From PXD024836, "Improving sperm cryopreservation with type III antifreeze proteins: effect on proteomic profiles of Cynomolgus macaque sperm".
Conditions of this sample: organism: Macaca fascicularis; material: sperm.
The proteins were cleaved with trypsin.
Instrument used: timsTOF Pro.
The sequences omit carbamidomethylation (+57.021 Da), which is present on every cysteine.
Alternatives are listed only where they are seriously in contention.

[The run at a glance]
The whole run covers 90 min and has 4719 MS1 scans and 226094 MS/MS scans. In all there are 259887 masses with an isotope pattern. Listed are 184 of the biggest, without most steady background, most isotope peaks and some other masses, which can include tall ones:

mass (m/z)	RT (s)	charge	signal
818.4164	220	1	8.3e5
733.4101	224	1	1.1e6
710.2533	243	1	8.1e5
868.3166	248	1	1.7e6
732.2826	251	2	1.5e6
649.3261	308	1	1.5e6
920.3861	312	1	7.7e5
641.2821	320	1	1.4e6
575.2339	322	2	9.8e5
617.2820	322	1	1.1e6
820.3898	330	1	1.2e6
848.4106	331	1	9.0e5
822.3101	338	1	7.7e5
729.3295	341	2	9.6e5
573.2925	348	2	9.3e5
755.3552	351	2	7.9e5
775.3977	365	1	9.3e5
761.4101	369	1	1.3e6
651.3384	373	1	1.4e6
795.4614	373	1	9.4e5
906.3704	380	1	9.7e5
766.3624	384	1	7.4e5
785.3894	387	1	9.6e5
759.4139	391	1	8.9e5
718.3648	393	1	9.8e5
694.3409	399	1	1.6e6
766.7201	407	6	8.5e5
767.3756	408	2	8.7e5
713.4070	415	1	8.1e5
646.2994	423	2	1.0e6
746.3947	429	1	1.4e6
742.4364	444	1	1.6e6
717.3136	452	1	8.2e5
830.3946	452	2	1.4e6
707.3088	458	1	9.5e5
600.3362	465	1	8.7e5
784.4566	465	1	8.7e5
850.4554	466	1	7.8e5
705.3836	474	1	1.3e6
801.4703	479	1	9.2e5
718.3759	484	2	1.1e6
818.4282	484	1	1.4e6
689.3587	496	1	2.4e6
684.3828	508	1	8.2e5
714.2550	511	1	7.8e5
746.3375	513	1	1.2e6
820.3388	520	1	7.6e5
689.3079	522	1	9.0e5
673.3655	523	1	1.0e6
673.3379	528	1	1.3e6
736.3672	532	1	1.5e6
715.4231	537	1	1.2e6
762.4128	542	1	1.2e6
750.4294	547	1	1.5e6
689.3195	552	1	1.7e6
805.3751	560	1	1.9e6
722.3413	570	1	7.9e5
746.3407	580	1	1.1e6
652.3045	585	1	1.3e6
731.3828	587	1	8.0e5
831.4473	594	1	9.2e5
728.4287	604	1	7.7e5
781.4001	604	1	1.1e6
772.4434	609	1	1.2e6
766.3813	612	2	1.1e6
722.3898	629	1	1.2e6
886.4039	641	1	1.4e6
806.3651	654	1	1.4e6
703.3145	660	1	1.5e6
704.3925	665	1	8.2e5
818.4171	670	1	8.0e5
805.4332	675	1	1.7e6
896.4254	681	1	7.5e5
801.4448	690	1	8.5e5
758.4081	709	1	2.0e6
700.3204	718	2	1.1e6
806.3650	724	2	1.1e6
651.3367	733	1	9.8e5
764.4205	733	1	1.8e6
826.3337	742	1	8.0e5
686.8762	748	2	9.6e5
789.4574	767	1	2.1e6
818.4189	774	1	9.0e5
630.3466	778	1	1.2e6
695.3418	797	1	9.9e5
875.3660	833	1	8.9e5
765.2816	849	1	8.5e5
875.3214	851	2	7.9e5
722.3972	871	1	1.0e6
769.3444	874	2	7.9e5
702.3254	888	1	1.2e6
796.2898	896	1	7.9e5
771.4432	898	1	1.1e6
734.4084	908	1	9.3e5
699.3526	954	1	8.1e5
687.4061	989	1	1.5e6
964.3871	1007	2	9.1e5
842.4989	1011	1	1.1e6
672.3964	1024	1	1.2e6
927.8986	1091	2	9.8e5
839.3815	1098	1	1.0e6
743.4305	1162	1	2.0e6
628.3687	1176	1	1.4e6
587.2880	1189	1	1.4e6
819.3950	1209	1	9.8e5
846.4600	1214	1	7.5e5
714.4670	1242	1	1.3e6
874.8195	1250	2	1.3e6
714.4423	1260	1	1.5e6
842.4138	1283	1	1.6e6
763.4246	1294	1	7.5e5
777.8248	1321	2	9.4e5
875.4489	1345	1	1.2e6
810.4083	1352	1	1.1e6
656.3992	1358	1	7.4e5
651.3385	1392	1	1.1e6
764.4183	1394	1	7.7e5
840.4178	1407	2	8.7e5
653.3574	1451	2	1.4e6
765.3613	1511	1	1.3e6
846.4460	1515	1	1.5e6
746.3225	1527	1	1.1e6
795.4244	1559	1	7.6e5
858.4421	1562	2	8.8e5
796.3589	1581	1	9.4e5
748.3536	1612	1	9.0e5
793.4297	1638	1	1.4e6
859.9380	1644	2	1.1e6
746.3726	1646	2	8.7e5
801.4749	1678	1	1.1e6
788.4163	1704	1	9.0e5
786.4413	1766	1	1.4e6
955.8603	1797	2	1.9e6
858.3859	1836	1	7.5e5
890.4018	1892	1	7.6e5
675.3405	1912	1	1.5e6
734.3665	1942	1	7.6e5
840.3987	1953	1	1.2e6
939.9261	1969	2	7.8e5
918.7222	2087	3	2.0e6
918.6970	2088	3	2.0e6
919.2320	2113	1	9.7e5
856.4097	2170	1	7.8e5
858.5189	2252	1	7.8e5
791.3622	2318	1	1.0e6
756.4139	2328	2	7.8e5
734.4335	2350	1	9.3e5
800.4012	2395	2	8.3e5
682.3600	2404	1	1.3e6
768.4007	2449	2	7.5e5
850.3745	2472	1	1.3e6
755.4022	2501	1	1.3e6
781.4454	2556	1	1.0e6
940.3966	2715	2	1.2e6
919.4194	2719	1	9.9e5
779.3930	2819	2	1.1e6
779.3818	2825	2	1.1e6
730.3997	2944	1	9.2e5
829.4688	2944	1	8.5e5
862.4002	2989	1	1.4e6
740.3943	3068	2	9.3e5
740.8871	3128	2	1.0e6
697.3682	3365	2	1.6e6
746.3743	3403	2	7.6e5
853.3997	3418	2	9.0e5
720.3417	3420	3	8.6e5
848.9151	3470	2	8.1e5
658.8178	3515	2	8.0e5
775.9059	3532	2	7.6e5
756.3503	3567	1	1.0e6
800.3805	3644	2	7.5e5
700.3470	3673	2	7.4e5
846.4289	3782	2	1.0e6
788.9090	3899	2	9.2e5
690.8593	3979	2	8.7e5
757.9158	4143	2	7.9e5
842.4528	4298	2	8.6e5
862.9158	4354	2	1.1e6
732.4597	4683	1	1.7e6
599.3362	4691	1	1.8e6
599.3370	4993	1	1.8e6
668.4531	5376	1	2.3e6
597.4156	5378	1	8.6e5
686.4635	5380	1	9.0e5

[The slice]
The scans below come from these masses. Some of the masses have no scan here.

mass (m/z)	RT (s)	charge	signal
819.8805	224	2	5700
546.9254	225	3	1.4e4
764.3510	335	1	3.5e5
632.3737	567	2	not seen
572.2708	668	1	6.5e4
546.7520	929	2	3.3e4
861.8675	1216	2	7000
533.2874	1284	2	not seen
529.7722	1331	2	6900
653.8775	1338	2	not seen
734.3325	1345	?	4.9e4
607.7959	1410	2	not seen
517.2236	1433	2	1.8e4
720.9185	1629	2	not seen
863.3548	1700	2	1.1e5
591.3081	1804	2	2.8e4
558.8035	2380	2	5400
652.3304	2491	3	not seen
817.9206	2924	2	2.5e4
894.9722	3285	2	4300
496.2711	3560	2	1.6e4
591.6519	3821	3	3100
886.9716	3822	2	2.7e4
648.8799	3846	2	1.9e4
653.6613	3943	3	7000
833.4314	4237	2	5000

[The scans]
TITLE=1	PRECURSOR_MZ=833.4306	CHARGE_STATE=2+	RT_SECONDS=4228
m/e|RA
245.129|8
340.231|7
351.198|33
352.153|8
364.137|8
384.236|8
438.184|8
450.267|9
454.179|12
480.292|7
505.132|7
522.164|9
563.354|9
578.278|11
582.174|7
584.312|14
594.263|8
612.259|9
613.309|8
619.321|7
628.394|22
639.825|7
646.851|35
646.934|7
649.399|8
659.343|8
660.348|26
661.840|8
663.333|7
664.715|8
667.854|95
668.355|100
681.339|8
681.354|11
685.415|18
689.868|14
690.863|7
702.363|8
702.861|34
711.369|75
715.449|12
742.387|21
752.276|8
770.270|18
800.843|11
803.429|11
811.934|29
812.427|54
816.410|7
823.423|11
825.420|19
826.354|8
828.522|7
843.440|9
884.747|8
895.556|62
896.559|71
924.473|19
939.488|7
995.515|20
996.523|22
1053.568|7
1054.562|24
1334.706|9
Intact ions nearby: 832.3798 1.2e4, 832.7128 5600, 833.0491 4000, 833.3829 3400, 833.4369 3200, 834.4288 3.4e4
Fragment annotation: 351.198 -> y3 +FGK, 450.267 -> y4 +V, 563.354 -> y5 +L, 823.423 -> y7 +EM, 924.473 -> y8 +T, 995.515 -> y9 +A, 619.321 -> y11^2 +AK[+43.0058], 1334.706 -> y12 +P, 667.854 -> y12^2, 711.369 -> y13^2 +S, 245.129 -> b2 +IM, 742.387 -> b7, 843.440 -> b8 +T, 659.343 -> y12-NH3^2, 702.363 -> y13-H2O^2, 702.861 -> y13-NH3^2, 825.420 -> b8-H2O, 668.355 -> y12^2+i, 996.523 -> y9+i
Match: IMSPAK[+43.0058]ATEMLVFGK
Certainty: very likely

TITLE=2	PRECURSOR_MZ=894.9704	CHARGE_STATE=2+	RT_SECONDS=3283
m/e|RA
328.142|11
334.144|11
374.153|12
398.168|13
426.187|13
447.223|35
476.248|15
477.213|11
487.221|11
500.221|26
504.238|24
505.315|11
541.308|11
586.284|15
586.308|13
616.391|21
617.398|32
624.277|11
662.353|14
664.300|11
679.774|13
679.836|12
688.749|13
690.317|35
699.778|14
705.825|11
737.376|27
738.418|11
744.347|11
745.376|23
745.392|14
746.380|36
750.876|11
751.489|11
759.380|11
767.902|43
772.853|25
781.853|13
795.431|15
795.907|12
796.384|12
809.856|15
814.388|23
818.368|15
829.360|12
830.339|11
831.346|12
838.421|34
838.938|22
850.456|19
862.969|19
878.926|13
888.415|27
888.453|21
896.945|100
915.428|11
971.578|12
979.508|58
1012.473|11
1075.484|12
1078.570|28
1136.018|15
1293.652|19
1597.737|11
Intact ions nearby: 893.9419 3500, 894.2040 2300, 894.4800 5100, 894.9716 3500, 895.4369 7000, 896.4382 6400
Fragment annotation: 616.391 -> y6, 971.578 -> y10, 745.392 -> y15^2, 838.421 -> y17^2 +SV, 447.223 -> b4, 504.238 -> b5 +G, 690.317 -> b7 +GE, 818.368 -> b8 +Q, 541.308 -> y11-H2O^2, 476.248 -> a5, 862.969 -> precursor-CH4SO^2
Match: ISVM[+15.9949]GGEQAANVLATIAK
Certainty: very likely

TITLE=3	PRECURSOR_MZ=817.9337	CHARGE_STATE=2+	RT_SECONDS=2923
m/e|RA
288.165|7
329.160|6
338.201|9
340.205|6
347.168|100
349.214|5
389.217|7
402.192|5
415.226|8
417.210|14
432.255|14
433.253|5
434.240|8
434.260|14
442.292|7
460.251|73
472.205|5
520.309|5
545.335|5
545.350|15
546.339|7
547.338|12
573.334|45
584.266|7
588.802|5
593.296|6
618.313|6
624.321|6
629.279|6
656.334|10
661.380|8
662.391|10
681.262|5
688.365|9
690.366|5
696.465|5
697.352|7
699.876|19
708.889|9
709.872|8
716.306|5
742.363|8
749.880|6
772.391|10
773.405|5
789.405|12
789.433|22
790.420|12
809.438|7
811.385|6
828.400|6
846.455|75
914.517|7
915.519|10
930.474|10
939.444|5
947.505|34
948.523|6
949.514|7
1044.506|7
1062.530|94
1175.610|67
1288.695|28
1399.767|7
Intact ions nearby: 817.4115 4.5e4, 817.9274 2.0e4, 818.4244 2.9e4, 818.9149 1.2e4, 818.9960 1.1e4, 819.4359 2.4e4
Fragment annotation: 434.260 -> y4, 547.338 -> y5 +L, 661.380 -> y6 +N, 789.433 -> y7 +Q, 846.455 -> y8 +G, 947.505 -> y9 +T, 1062.530 -> y10 +D, 1175.610 -> y11 +L, 1288.695 -> y12 +L, 347.168 -> b3 +AFQ, 460.251 -> b4 +L, 573.334 -> b5 +L, 688.365 -> b6 +D, 789.405 -> b7 +T, 930.474 -> y9-NH3, 699.876 -> y13-H2O^2, 773.405 -> y14-H2O^2, 329.160 -> b3-H2O, 432.255 -> a4, 545.335 -> a5, 389.217 -> internal-FQL
Match: AFQLLDTGQNLTVSK
Certainty: near certain

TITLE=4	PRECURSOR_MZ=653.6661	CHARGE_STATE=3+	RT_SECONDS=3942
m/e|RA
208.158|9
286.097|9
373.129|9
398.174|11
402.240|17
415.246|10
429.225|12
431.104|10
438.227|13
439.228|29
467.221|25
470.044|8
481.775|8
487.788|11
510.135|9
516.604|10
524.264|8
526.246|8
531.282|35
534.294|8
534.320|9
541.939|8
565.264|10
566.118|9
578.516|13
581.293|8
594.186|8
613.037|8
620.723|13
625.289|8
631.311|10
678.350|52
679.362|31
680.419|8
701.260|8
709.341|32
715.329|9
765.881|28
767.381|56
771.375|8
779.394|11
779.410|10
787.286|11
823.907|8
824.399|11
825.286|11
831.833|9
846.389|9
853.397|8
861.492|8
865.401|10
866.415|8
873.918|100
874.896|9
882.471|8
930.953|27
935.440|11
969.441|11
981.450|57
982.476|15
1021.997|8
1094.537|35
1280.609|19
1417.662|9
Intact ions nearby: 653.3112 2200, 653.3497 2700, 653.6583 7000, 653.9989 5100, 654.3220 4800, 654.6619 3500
Fragment annotation: 402.240 -> y3 +INR, 531.282 -> y4 +E, 678.350 -> y5 +F, 779.410 -> y6 +T, 981.450 -> y8 +SD, 1094.537 -> y9 +L, 1280.609 -> y10 +W, 1417.662 -> y11 +H, 709.341 -> y11^2, 765.881 -> y12^2 +I, 873.918 -> y14^2 +TD, 429.225 -> b4, 679.362 -> b6 +IH, 865.401 -> y14-NH3^2, 467.221 -> internal-TDIH
Match: VITDIHWLSDTFEINR
Certainty: near certain

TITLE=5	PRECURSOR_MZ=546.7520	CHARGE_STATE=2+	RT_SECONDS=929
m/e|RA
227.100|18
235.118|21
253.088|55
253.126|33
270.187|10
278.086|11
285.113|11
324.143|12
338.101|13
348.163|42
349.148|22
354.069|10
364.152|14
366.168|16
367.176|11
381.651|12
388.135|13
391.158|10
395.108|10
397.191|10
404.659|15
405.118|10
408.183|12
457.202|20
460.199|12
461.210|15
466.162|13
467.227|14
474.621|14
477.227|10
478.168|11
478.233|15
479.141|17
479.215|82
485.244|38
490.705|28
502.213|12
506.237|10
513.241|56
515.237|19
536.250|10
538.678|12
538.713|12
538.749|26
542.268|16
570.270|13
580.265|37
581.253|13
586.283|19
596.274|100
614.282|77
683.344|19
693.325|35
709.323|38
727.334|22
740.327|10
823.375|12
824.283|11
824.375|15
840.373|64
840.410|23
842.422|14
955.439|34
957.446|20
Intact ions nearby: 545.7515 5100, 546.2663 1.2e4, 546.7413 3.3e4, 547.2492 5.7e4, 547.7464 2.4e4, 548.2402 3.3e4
Fragment annotation: 253.126 -> y2 +PH, 479.215 -> y4 +PE, 580.265 -> y5 +T, 727.334 -> y6 +F, 840.410 -> y7 +L, 955.439 -> y8 +D, 478.233 -> y8^2, 253.088 -> b2 +HD, 366.168 -> b3 +L, 513.241 -> b4 +F, 614.282 -> b5 +T, 840.373 -> b7 +PE, 364.152 -> y3-H2O, 461.210 -> y4-H2O, 709.323 -> y6-H2O, 348.163 -> b3-H2O, 596.274 -> b5-H2O, 693.325 -> b6-H2O, 485.244 -> a4, 227.100 -> internal-PE, 477.227 -> internal-DLFT
Match: HDLFTPEPH
Certainty: near certain

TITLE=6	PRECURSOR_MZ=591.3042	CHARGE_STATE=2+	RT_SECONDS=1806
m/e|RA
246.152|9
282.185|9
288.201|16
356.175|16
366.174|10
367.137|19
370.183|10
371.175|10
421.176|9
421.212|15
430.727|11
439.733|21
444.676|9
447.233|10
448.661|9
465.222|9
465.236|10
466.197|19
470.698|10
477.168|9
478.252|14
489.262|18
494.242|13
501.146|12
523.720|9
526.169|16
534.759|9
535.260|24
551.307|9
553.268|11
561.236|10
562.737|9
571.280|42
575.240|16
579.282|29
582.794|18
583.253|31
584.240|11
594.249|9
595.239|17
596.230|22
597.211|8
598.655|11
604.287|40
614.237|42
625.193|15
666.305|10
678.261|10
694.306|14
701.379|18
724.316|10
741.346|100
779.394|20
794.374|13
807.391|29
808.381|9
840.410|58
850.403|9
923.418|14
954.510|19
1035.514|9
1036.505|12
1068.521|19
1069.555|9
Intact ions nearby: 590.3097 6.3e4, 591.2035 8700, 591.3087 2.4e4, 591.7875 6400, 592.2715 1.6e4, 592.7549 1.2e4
Fragment annotation: 489.262 -> y4, 604.287 -> y5 +D, 741.346 -> y6 +H, 371.175 -> y6^2, 840.410 -> y7 +V, 1068.521 -> y9 +DL, 534.759 -> y9^2, 807.391 -> b7, 724.316 -> y6-NH3, 779.394 -> a7, 582.794 -> precursor-NH3^2, 466.197 -> internal-VHDN
Match: IDLVHDNVEK
Certainty: near certain

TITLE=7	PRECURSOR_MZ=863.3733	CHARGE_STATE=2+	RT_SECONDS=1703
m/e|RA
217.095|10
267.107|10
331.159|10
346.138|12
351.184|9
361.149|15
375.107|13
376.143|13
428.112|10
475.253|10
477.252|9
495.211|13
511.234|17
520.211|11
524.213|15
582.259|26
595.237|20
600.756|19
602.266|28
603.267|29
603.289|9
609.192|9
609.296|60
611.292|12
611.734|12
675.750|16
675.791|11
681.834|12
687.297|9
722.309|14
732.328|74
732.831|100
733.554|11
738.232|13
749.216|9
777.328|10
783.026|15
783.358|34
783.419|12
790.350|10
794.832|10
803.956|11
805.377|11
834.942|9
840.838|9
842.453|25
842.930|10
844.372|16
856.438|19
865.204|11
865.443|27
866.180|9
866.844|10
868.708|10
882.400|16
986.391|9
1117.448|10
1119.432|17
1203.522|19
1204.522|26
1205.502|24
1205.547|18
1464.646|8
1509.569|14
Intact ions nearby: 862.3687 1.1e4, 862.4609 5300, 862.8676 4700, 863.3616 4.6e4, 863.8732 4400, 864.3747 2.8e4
Fragment annotation: 609.296 -> y5, 882.400 -> y8 +SAD, 1203.522 -> y11 +PSH, 602.266 -> y11^2, 732.328 -> y13^2 +PY, 844.372 -> b7, 1117.448 -> b10 +SAD, 732.831 -> y13^2+i, 1204.522 -> y11+i
Match: FDPYPSHSADPYMAK
Certainty: toss-up

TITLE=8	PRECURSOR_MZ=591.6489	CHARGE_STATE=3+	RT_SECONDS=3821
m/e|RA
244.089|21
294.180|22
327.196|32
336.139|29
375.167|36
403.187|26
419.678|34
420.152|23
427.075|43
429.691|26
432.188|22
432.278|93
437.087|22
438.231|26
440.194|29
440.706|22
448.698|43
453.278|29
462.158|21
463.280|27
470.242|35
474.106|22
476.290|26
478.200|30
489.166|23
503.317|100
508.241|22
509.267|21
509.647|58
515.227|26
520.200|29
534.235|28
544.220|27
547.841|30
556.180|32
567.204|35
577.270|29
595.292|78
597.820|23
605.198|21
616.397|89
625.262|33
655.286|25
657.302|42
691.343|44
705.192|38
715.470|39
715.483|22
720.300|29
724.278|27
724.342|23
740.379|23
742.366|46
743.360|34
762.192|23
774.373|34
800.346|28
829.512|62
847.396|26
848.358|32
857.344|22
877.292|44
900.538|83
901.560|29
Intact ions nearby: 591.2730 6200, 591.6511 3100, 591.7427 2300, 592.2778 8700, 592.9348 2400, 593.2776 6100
Fragment annotation: 432.278 -> y4, 503.317 -> y5 +A, 616.397 -> y6 +L, 715.470 -> y7 +V, 829.512 -> y8 +N, 900.538 -> y9 +A, 470.242 -> b5-H2O, 244.089 -> internal-GGE, 375.167 -> internal-SVMG
Match: ISVMGGEQAANVLATIAK
Certainty: very likely

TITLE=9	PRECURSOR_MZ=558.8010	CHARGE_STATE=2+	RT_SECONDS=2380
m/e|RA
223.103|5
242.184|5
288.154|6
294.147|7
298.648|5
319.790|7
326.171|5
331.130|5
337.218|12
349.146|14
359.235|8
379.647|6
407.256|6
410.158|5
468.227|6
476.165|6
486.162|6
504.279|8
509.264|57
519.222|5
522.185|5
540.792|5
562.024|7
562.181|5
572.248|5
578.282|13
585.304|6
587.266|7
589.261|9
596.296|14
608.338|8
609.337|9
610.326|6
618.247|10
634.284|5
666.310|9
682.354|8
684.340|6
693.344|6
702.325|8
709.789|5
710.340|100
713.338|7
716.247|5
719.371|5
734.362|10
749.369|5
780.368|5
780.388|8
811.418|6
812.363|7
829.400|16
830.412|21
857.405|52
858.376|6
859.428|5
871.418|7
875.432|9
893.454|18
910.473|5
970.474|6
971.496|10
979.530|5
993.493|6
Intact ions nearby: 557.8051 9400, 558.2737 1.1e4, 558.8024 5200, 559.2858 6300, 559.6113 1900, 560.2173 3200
Fragment annotation: no ion series assigned
Match: no confident match

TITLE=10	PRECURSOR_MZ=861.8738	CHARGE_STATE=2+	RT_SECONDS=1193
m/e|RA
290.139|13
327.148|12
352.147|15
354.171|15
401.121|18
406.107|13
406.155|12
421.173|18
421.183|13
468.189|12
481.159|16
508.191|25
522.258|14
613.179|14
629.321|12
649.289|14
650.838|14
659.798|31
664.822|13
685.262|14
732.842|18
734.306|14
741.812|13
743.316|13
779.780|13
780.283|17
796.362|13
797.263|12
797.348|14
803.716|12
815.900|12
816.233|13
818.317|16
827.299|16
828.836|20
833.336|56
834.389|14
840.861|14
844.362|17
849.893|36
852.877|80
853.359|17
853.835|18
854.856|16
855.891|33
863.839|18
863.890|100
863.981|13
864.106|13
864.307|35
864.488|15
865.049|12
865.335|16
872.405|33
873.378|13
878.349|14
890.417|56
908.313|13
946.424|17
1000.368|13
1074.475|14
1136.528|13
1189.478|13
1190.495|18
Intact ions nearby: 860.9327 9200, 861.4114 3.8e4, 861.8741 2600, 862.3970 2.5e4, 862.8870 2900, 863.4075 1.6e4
Fragment annotation: 421.183 -> y3 +CNK, 833.336 -> y7, 946.424 -> y8 +L, 1074.475 -> y9 +Q, 732.842 -> y12^2 +FKD, 797.348 -> y13^2 +E, 406.155 -> b3 +EEF, 649.289 -> b5 +KD, 890.417 -> b7 +QL, 872.405 -> b7-H2O, 873.378 -> b7-NH3, 852.877 -> precursor-H2O^2, 853.359 -> precursor-NH3^2
Match: EEFKDQLPADECNK
Certainty: likely

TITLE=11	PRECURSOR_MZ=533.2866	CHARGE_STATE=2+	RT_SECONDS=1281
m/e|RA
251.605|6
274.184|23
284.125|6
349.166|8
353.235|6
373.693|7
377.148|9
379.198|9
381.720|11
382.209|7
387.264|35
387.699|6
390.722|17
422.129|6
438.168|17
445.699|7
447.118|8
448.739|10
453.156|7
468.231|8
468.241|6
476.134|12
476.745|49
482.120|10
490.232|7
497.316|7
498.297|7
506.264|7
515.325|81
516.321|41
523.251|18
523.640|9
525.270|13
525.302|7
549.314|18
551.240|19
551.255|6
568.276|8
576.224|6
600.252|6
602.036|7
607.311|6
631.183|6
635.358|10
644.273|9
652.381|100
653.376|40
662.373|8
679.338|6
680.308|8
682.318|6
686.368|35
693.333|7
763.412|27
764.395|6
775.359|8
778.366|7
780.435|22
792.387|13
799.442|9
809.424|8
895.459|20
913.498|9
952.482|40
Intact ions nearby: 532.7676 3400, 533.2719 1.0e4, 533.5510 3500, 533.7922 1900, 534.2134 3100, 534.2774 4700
Fragment annotation: 274.184 -> y2 +VR, 387.264 -> y3 +L, 515.325 -> y4 +Q, 652.381 -> y5 +H, 780.435 -> y6 +Q, 390.722 -> y6^2, 895.459 -> y7 +D, 952.482 -> y8 +G, 476.745 -> y8^2, 551.255 -> b5, 792.387 -> b7 +QL, 497.316 -> y4-H2O, 498.297 -> y4-NH3, 635.358 -> y5-NH3, 763.412 -> y6-NH3, 382.209 -> y6-NH3^2, 468.231 -> y8-NH3^2, 775.359 -> b7-NH3, 387.699 -> b7-H2O^2, 523.251 -> a5, 764.395 -> a7, 438.168 -> internal-GDQH
Match: LGDQHQLVR
Certainty: near certain

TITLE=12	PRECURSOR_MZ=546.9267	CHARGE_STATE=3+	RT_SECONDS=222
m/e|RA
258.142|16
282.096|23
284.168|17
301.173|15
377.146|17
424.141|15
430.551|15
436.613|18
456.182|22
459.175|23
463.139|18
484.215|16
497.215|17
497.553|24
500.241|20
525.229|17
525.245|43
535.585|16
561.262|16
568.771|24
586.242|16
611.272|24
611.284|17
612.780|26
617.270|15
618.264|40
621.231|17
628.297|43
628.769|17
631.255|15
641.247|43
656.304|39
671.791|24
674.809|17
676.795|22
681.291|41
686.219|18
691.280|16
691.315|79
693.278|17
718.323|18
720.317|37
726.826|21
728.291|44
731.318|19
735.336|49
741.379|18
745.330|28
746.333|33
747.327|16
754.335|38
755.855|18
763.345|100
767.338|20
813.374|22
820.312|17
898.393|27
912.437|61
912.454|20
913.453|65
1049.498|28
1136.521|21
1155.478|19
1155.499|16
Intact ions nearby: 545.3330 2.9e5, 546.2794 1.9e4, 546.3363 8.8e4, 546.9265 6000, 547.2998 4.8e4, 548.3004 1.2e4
Fragment annotation: 284.168 -> y2 +HK, 500.241 -> y4 +ES, 628.297 -> y5 +Q, 741.379 -> y6 +I, 912.454 -> y8 +GN, 1049.498 -> y9 +H, 525.245 -> y9^2, 1136.521 -> y10 +S, 568.771 -> y10^2, 691.315 -> y13^2 +ASS, 763.345 -> y15^2 +GS, 258.142 -> b3 +LGS, 898.393 -> b10, 611.272 -> y5-NH3, 754.335 -> y15-H2O^2, 561.262 -> b12-H2O^2
Match: LGSASSSHGNIQESHK
Certainty: near certain

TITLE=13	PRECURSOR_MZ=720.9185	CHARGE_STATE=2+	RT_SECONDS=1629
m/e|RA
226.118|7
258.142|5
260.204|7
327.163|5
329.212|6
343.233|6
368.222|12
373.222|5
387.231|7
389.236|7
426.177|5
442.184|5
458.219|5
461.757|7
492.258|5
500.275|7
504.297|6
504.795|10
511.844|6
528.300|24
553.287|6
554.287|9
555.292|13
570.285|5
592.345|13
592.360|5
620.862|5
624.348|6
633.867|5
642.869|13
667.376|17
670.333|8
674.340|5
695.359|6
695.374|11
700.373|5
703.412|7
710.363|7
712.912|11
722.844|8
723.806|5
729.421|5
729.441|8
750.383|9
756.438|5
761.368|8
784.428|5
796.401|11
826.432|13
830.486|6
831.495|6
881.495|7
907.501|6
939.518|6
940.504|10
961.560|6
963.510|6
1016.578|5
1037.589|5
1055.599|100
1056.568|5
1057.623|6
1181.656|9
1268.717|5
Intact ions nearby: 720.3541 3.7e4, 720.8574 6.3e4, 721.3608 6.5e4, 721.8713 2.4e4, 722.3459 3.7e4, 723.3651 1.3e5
Fragment annotation: 389.236 -> y3 +ELK, 729.441 -> y6 +NLL, 830.486 -> y7 +T, 1055.599 -> y9 +PQ, 528.300 -> y9^2, 592.345 -> y10^2 +K, 642.869 -> y11^2 +T, 258.142 -> b3 +GVT, 826.432 -> b8, 939.518 -> b9 +L, 1181.656 -> b11 +LE, 1037.589 -> y9-H2O, 633.867 -> y11-H2O^2, 368.222 -> b4-H2O, 695.374 -> b7-NH3, 327.163 -> internal-PQT, 554.287 -> internal-PQTNL
Match: GVTKPQTNLLELK
Certainty: near certain

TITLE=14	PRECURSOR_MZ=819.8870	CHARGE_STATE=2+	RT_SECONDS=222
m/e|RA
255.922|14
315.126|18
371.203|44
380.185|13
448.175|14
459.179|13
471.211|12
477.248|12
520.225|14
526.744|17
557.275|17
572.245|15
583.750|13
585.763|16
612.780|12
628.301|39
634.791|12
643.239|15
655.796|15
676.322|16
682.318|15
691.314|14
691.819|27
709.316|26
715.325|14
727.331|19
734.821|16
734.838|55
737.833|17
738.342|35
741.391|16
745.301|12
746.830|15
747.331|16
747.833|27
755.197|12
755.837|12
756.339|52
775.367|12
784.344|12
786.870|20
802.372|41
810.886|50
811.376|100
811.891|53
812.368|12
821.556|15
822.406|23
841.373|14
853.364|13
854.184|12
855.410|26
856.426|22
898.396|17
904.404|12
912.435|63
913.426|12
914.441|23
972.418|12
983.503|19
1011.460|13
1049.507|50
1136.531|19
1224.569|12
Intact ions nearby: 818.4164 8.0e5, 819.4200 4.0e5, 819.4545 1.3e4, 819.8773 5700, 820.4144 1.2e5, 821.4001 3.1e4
The same neutral mass as scan 12, at another charge and at about the same time. Recurring here: that scan's b10, y5, y6, y8, y9, y10 and y13^2.
Fragment annotation: 371.203 -> y3 +SHK, 628.301 -> y5 +QE, 741.391 -> y6 +I, 855.410 -> y7 +N, 912.435 -> y8 +G, 1049.507 -> y9 +H, 1136.531 -> y10 +S, 655.796 -> y12^2 +SS, 691.314 -> y13^2 +A, 734.838 -> y14^2 +S, 727.331 -> b8, 784.344 -> b9 +G, 898.396 -> b10 +N, 1011.460 -> b11 +I, 634.791 -> b13^2 +QE, 746.830 -> b15^2 +SH, 682.318 -> y13-H2O^2, 709.316 -> b8-H2O, 737.833 -> b15-H2O^2, 810.886 -> precursor-H2O^2, 811.376 -> precursor-NH3^2, 747.331 -> b15^2+i, 747.833 -> b15^2+2i
Match: LGSASSSHGNIQESHK
Certainty: near certain

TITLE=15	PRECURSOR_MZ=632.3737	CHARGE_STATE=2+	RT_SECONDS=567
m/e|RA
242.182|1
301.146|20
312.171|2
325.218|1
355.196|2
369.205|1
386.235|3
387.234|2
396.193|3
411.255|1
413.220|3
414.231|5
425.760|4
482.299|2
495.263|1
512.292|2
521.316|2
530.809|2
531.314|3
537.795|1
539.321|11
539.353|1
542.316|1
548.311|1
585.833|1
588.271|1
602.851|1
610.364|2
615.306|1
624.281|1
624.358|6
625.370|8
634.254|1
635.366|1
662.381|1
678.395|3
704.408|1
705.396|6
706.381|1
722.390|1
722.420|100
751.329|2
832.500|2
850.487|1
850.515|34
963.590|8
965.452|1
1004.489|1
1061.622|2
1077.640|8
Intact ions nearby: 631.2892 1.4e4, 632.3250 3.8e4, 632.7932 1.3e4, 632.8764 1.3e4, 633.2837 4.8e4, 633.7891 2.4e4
Fragment annotation: 312.171 -> y2 +HR, 413.220 -> y3 +T, 512.292 -> y4 +V, 625.370 -> y5 +L, 722.420 -> y6 +P, 850.515 -> y7 +K, 425.760 -> y7^2, 963.590 -> y8 +I, 482.299 -> y8^2, 1077.640 -> y9 +N, 539.321 -> y9^2, 301.146 -> b3 +SVN, 414.231 -> b4 +I, 542.316 -> b5 +K, 396.193 -> y3-NH3, 495.263 -> y4-NH3, 704.408 -> y6-H2O, 705.396 -> y6-NH3, 832.500 -> y7-H2O, 530.809 -> y9-NH3^2, 386.235 -> a4, 242.182 -> internal-IK, 411.255 -> internal-PLVT, 548.311 -> internal-PLVTH
Match: SVNIKPLVTHR
Certainty: near certain

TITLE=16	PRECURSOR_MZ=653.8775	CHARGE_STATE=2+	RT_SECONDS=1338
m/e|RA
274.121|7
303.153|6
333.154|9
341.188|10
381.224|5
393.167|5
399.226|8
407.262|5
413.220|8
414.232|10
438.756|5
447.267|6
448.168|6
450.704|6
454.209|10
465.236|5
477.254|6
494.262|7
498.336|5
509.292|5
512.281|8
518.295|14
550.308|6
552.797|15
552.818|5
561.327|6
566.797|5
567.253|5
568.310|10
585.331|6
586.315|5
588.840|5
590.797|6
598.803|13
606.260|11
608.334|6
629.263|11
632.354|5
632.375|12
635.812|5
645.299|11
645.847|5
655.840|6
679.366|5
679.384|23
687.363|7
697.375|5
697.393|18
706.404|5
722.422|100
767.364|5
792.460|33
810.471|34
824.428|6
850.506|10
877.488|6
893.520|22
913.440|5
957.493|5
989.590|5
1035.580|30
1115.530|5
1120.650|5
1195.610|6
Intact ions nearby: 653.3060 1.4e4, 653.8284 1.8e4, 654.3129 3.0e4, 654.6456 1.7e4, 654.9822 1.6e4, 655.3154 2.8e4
Fragment annotation: 413.220 -> y3 +THR, 722.422 -> y6 +PLV, 893.520 -> y7 +K[+43.0058], 447.267 -> y7^2, 1120.650 -> y9 +NI, 414.232 -> b4, 585.331 -> b5 +K[+43.0058], 438.756 -> y7-NH3^2, 989.590 -> y8-NH3, 568.310 -> b5-NH3
Match: SVNIK[+43.0058]PLVTHR
Certainty: toss-up

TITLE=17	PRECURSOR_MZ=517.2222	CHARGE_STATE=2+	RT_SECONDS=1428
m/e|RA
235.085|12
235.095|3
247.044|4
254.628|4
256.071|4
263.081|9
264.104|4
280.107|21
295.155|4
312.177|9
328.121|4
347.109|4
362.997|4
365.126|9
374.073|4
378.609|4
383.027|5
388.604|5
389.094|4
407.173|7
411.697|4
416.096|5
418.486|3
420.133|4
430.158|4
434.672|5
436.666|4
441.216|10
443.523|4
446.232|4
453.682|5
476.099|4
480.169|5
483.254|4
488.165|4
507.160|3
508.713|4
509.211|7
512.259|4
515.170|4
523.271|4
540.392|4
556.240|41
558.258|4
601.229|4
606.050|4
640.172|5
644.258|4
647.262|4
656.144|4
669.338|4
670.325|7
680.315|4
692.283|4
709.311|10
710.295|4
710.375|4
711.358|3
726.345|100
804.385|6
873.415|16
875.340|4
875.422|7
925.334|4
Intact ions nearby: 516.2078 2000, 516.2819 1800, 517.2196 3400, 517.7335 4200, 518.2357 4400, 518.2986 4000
Fragment annotation: 312.177 -> y2 +HR, 441.216 -> y3 +E, 556.240 -> y4 +D, 669.338 -> y5 +L, 726.345 -> y6 +G, 873.415 -> y7 +F, 365.126 -> b3 +CFG, 295.155 -> y2-NH3, 709.311 -> y6-NH3, 347.109 -> b3-H2O, 280.107 -> a2, 508.713 -> precursor-NH3^2
Match: CFGLDEHR
Certainty: near certain

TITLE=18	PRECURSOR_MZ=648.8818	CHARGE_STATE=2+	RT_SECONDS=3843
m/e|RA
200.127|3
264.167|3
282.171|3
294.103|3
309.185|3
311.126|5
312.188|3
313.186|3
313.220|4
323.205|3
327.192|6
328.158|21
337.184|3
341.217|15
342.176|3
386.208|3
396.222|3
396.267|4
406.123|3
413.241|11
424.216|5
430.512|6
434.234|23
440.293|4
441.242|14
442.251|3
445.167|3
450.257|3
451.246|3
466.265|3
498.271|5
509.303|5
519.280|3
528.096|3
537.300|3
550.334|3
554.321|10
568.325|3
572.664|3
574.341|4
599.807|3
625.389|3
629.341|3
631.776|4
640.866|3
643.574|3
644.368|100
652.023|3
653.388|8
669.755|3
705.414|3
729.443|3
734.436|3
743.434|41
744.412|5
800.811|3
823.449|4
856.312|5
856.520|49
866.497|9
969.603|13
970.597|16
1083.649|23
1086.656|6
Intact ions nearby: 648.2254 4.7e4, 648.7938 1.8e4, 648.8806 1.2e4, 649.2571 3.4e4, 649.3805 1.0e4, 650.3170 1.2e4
Fragment annotation: 434.234 -> y3 +TWK, 644.368 -> y5 +PI, 743.434 -> y6 +V, 856.520 -> y7 +L, 969.603 -> y8 +I, 1083.649 -> y9 +N, 328.158 -> b3 +NVN, 441.242 -> b4 +I, 554.321 -> b5 +L, 653.388 -> b6 +V, 311.126 -> b3-NH3, 424.216 -> b4-NH3, 537.300 -> b5-NH3, 312.188 -> internal-PIT, 341.217 -> internal-NIL
Match: NVNILVPITWK
Certainty: near certain

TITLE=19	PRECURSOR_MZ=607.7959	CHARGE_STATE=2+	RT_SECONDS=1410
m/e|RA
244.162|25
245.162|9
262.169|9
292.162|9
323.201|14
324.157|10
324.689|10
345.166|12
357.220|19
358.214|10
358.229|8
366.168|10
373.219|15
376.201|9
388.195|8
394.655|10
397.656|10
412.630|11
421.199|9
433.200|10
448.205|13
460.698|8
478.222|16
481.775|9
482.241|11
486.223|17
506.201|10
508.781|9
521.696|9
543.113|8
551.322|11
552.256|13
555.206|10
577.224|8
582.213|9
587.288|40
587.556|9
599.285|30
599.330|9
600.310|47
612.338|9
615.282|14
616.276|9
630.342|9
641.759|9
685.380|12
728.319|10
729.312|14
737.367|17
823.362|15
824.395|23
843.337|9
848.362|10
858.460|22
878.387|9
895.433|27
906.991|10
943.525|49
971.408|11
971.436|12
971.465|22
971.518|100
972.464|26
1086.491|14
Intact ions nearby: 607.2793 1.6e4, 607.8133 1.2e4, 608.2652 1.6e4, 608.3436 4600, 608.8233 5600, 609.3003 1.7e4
Fragment annotation: 244.162 -> y2 +PK, 600.310 -> y5 +PQM, 737.367 -> y6 +H, 824.395 -> y7 +S, 971.465 -> y8 +F, 1086.491 -> y9 +D, 478.222 -> b4, 615.282 -> b5 +H, 971.436 -> b8 +PQM, 486.223 -> b8^2, 823.362 -> b7-NH3, 587.288 -> a5, 599.285 -> precursor-NH3^2, 972.464 -> y8+i
Match: KDFSHPQMPK
Certainty: near certain

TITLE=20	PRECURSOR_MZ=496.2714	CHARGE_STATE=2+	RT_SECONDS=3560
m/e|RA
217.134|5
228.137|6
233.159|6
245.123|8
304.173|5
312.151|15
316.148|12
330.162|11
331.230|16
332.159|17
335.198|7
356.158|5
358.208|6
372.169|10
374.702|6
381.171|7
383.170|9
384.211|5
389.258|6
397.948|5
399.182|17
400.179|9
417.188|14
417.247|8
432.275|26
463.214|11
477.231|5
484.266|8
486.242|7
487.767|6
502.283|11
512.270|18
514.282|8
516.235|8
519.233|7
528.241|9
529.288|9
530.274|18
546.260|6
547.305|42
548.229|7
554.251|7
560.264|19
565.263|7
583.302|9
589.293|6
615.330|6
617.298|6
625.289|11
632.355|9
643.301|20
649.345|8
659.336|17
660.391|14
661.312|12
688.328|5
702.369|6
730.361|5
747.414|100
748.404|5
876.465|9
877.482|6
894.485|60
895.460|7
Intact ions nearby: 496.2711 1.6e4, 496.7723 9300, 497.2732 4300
Fragment annotation: 331.230 -> y3 +LAK, 432.275 -> y4 +T, 547.305 -> y5 +D, 660.391 -> y6 +L, 747.414 -> y7 +S, 894.485 -> y8 +F, 245.123 -> b2 +PF, 332.159 -> b3 +S, 560.264 -> b5 +LD, 661.312 -> b6 +T, 529.288 -> y5-H2O, 530.274 -> y5-NH3, 876.465 -> y8-H2O, 643.301 -> b6-H2O, 217.134 -> a2, 487.767 -> precursor-NH3^2, 312.151 -> internal-LDT-H2O, 316.148 -> internal-SLD, 330.162 -> internal-LDT, 463.214 -> internal-FSLD
Match: PFSLDTLAK
Certainty: near certain

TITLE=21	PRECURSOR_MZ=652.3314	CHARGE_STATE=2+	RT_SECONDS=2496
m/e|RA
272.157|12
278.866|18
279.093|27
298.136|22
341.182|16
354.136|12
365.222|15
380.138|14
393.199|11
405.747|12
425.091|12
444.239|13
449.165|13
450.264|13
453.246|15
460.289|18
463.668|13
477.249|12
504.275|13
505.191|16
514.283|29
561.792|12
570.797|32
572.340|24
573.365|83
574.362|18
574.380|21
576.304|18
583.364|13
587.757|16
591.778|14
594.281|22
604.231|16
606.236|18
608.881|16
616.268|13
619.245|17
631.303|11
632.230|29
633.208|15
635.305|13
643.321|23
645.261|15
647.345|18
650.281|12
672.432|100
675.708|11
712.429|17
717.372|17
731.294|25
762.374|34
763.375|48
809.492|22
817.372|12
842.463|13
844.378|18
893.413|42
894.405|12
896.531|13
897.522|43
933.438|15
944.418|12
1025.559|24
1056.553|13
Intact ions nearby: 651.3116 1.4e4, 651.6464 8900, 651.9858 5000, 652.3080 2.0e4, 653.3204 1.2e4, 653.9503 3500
Fragment annotation: 460.289 -> y4, 573.365 -> y5 +I, 672.432 -> y6 +V, 809.492 -> y7 +H, 896.531 -> y8 +S, 1025.559 -> y9 +E, 570.797 -> y10^2 +D, 279.093 -> b2 +YD, 632.230 -> b5 +ESH, 731.294 -> b6 +V, 844.378 -> b7 +I, 504.275 -> y9-H2O^2, 561.792 -> y10-H2O^2, 380.138 -> a3, 604.231 -> a5, 643.321 -> precursor-H2O^2, 354.136 -> internal-ESH
Match: YDESHVITALR
Certainty: near certain

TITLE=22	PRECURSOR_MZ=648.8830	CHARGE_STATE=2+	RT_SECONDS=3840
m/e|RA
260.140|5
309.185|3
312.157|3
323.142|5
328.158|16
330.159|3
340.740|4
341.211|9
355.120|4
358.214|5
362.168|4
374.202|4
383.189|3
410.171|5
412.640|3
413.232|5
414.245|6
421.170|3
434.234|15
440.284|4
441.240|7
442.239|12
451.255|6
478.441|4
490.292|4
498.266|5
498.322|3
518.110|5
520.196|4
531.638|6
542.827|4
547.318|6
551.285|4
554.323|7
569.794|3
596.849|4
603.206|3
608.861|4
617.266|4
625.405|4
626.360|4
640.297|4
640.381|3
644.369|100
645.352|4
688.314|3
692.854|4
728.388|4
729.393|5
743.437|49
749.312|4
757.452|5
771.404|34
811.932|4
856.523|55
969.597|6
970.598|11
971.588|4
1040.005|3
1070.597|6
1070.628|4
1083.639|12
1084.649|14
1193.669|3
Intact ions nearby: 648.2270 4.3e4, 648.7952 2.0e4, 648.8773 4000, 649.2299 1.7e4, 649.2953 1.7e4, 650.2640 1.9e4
The same precursor as scan 18 and at about the same time. The peaks in common include that scan's b4, b5, y3, y5, y6, y7, y8 and y9.
Fragment annotation: 434.234 -> y3 +TWK, 547.318 -> y4 +I, 644.369 -> y5 +P, 743.437 -> y6 +V, 856.523 -> y7 +L, 969.597 -> y8 +I, 1083.639 -> y9 +N, 328.158 -> b3 +NVN, 441.240 -> b4 +I, 554.323 -> b5 +L, 626.360 -> y5-H2O, 341.211 -> internal-NIL, 440.284 -> internal-VNIL, 498.266 -> internal-PITW, 1084.649 -> y9+i
Match: NVNILVPITWK
Certainty: near certain

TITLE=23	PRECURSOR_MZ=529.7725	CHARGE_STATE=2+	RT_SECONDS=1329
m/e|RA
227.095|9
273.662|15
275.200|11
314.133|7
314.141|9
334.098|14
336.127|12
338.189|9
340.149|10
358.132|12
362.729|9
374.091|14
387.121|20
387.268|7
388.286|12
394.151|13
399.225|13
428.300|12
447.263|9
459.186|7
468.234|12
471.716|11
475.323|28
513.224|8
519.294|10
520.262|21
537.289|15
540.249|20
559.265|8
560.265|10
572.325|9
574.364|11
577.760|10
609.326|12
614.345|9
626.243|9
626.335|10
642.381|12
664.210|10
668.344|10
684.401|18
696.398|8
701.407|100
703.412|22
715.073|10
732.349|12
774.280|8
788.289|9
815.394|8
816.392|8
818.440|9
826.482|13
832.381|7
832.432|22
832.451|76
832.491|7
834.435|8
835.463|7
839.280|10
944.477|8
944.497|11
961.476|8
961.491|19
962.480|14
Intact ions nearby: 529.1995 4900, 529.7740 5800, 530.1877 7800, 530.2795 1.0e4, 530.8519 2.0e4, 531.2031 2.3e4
Fragment annotation: 275.200 -> y2 +KK, 388.286 -> y3 +L, 475.323 -> y4 +S, 701.407 -> y6 +PE, 832.451 -> y7 +M, 961.491 -> y8 +E, 358.132 -> b3 +PEM, 944.477 -> y8-NH3, 314.133 -> internal-PES
Match: PEMPESLKK
Certainty: near certain

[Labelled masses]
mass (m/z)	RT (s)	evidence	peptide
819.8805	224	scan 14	LGSASSSHGNIQESHK
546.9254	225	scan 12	LGSASSSHGNIQESHK
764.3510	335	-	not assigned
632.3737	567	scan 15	SVNIKPLVTHR
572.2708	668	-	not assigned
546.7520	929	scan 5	HDLFTPEPH
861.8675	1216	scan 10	EEFKDQLPADECNK (uncertain)
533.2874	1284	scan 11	LGDQHQLVR
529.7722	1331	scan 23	PEMPESLKK
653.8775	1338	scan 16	SVNIK[+43.0058]PLVTHR (only a guess)
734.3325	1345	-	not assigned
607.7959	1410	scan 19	KDFSHPQMPK
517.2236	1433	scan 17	CFGLDEHR
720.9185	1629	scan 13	GVTKPQTNLLELK
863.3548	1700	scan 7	FDPYPSHSADPYMAK (uncertain)
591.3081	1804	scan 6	IDLVHDNVEK
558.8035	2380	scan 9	not assigned
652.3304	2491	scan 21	YDESHVITALR
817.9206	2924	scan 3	AFQLLDTGQNLTVSK
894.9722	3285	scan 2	ISVM[+15.9949]GGEQAANVLATIAK
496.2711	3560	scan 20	PFSLDTLAK
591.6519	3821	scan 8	ISVMGGEQAANVLATIAK
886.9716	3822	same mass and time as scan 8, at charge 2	ISVMGGEQAANVLATIAK
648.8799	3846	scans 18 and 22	NVNILVPITWK
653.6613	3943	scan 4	VITDIHWLSDTFEINR
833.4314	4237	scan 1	IMSPAK[+43.0058]ATEMLVFGK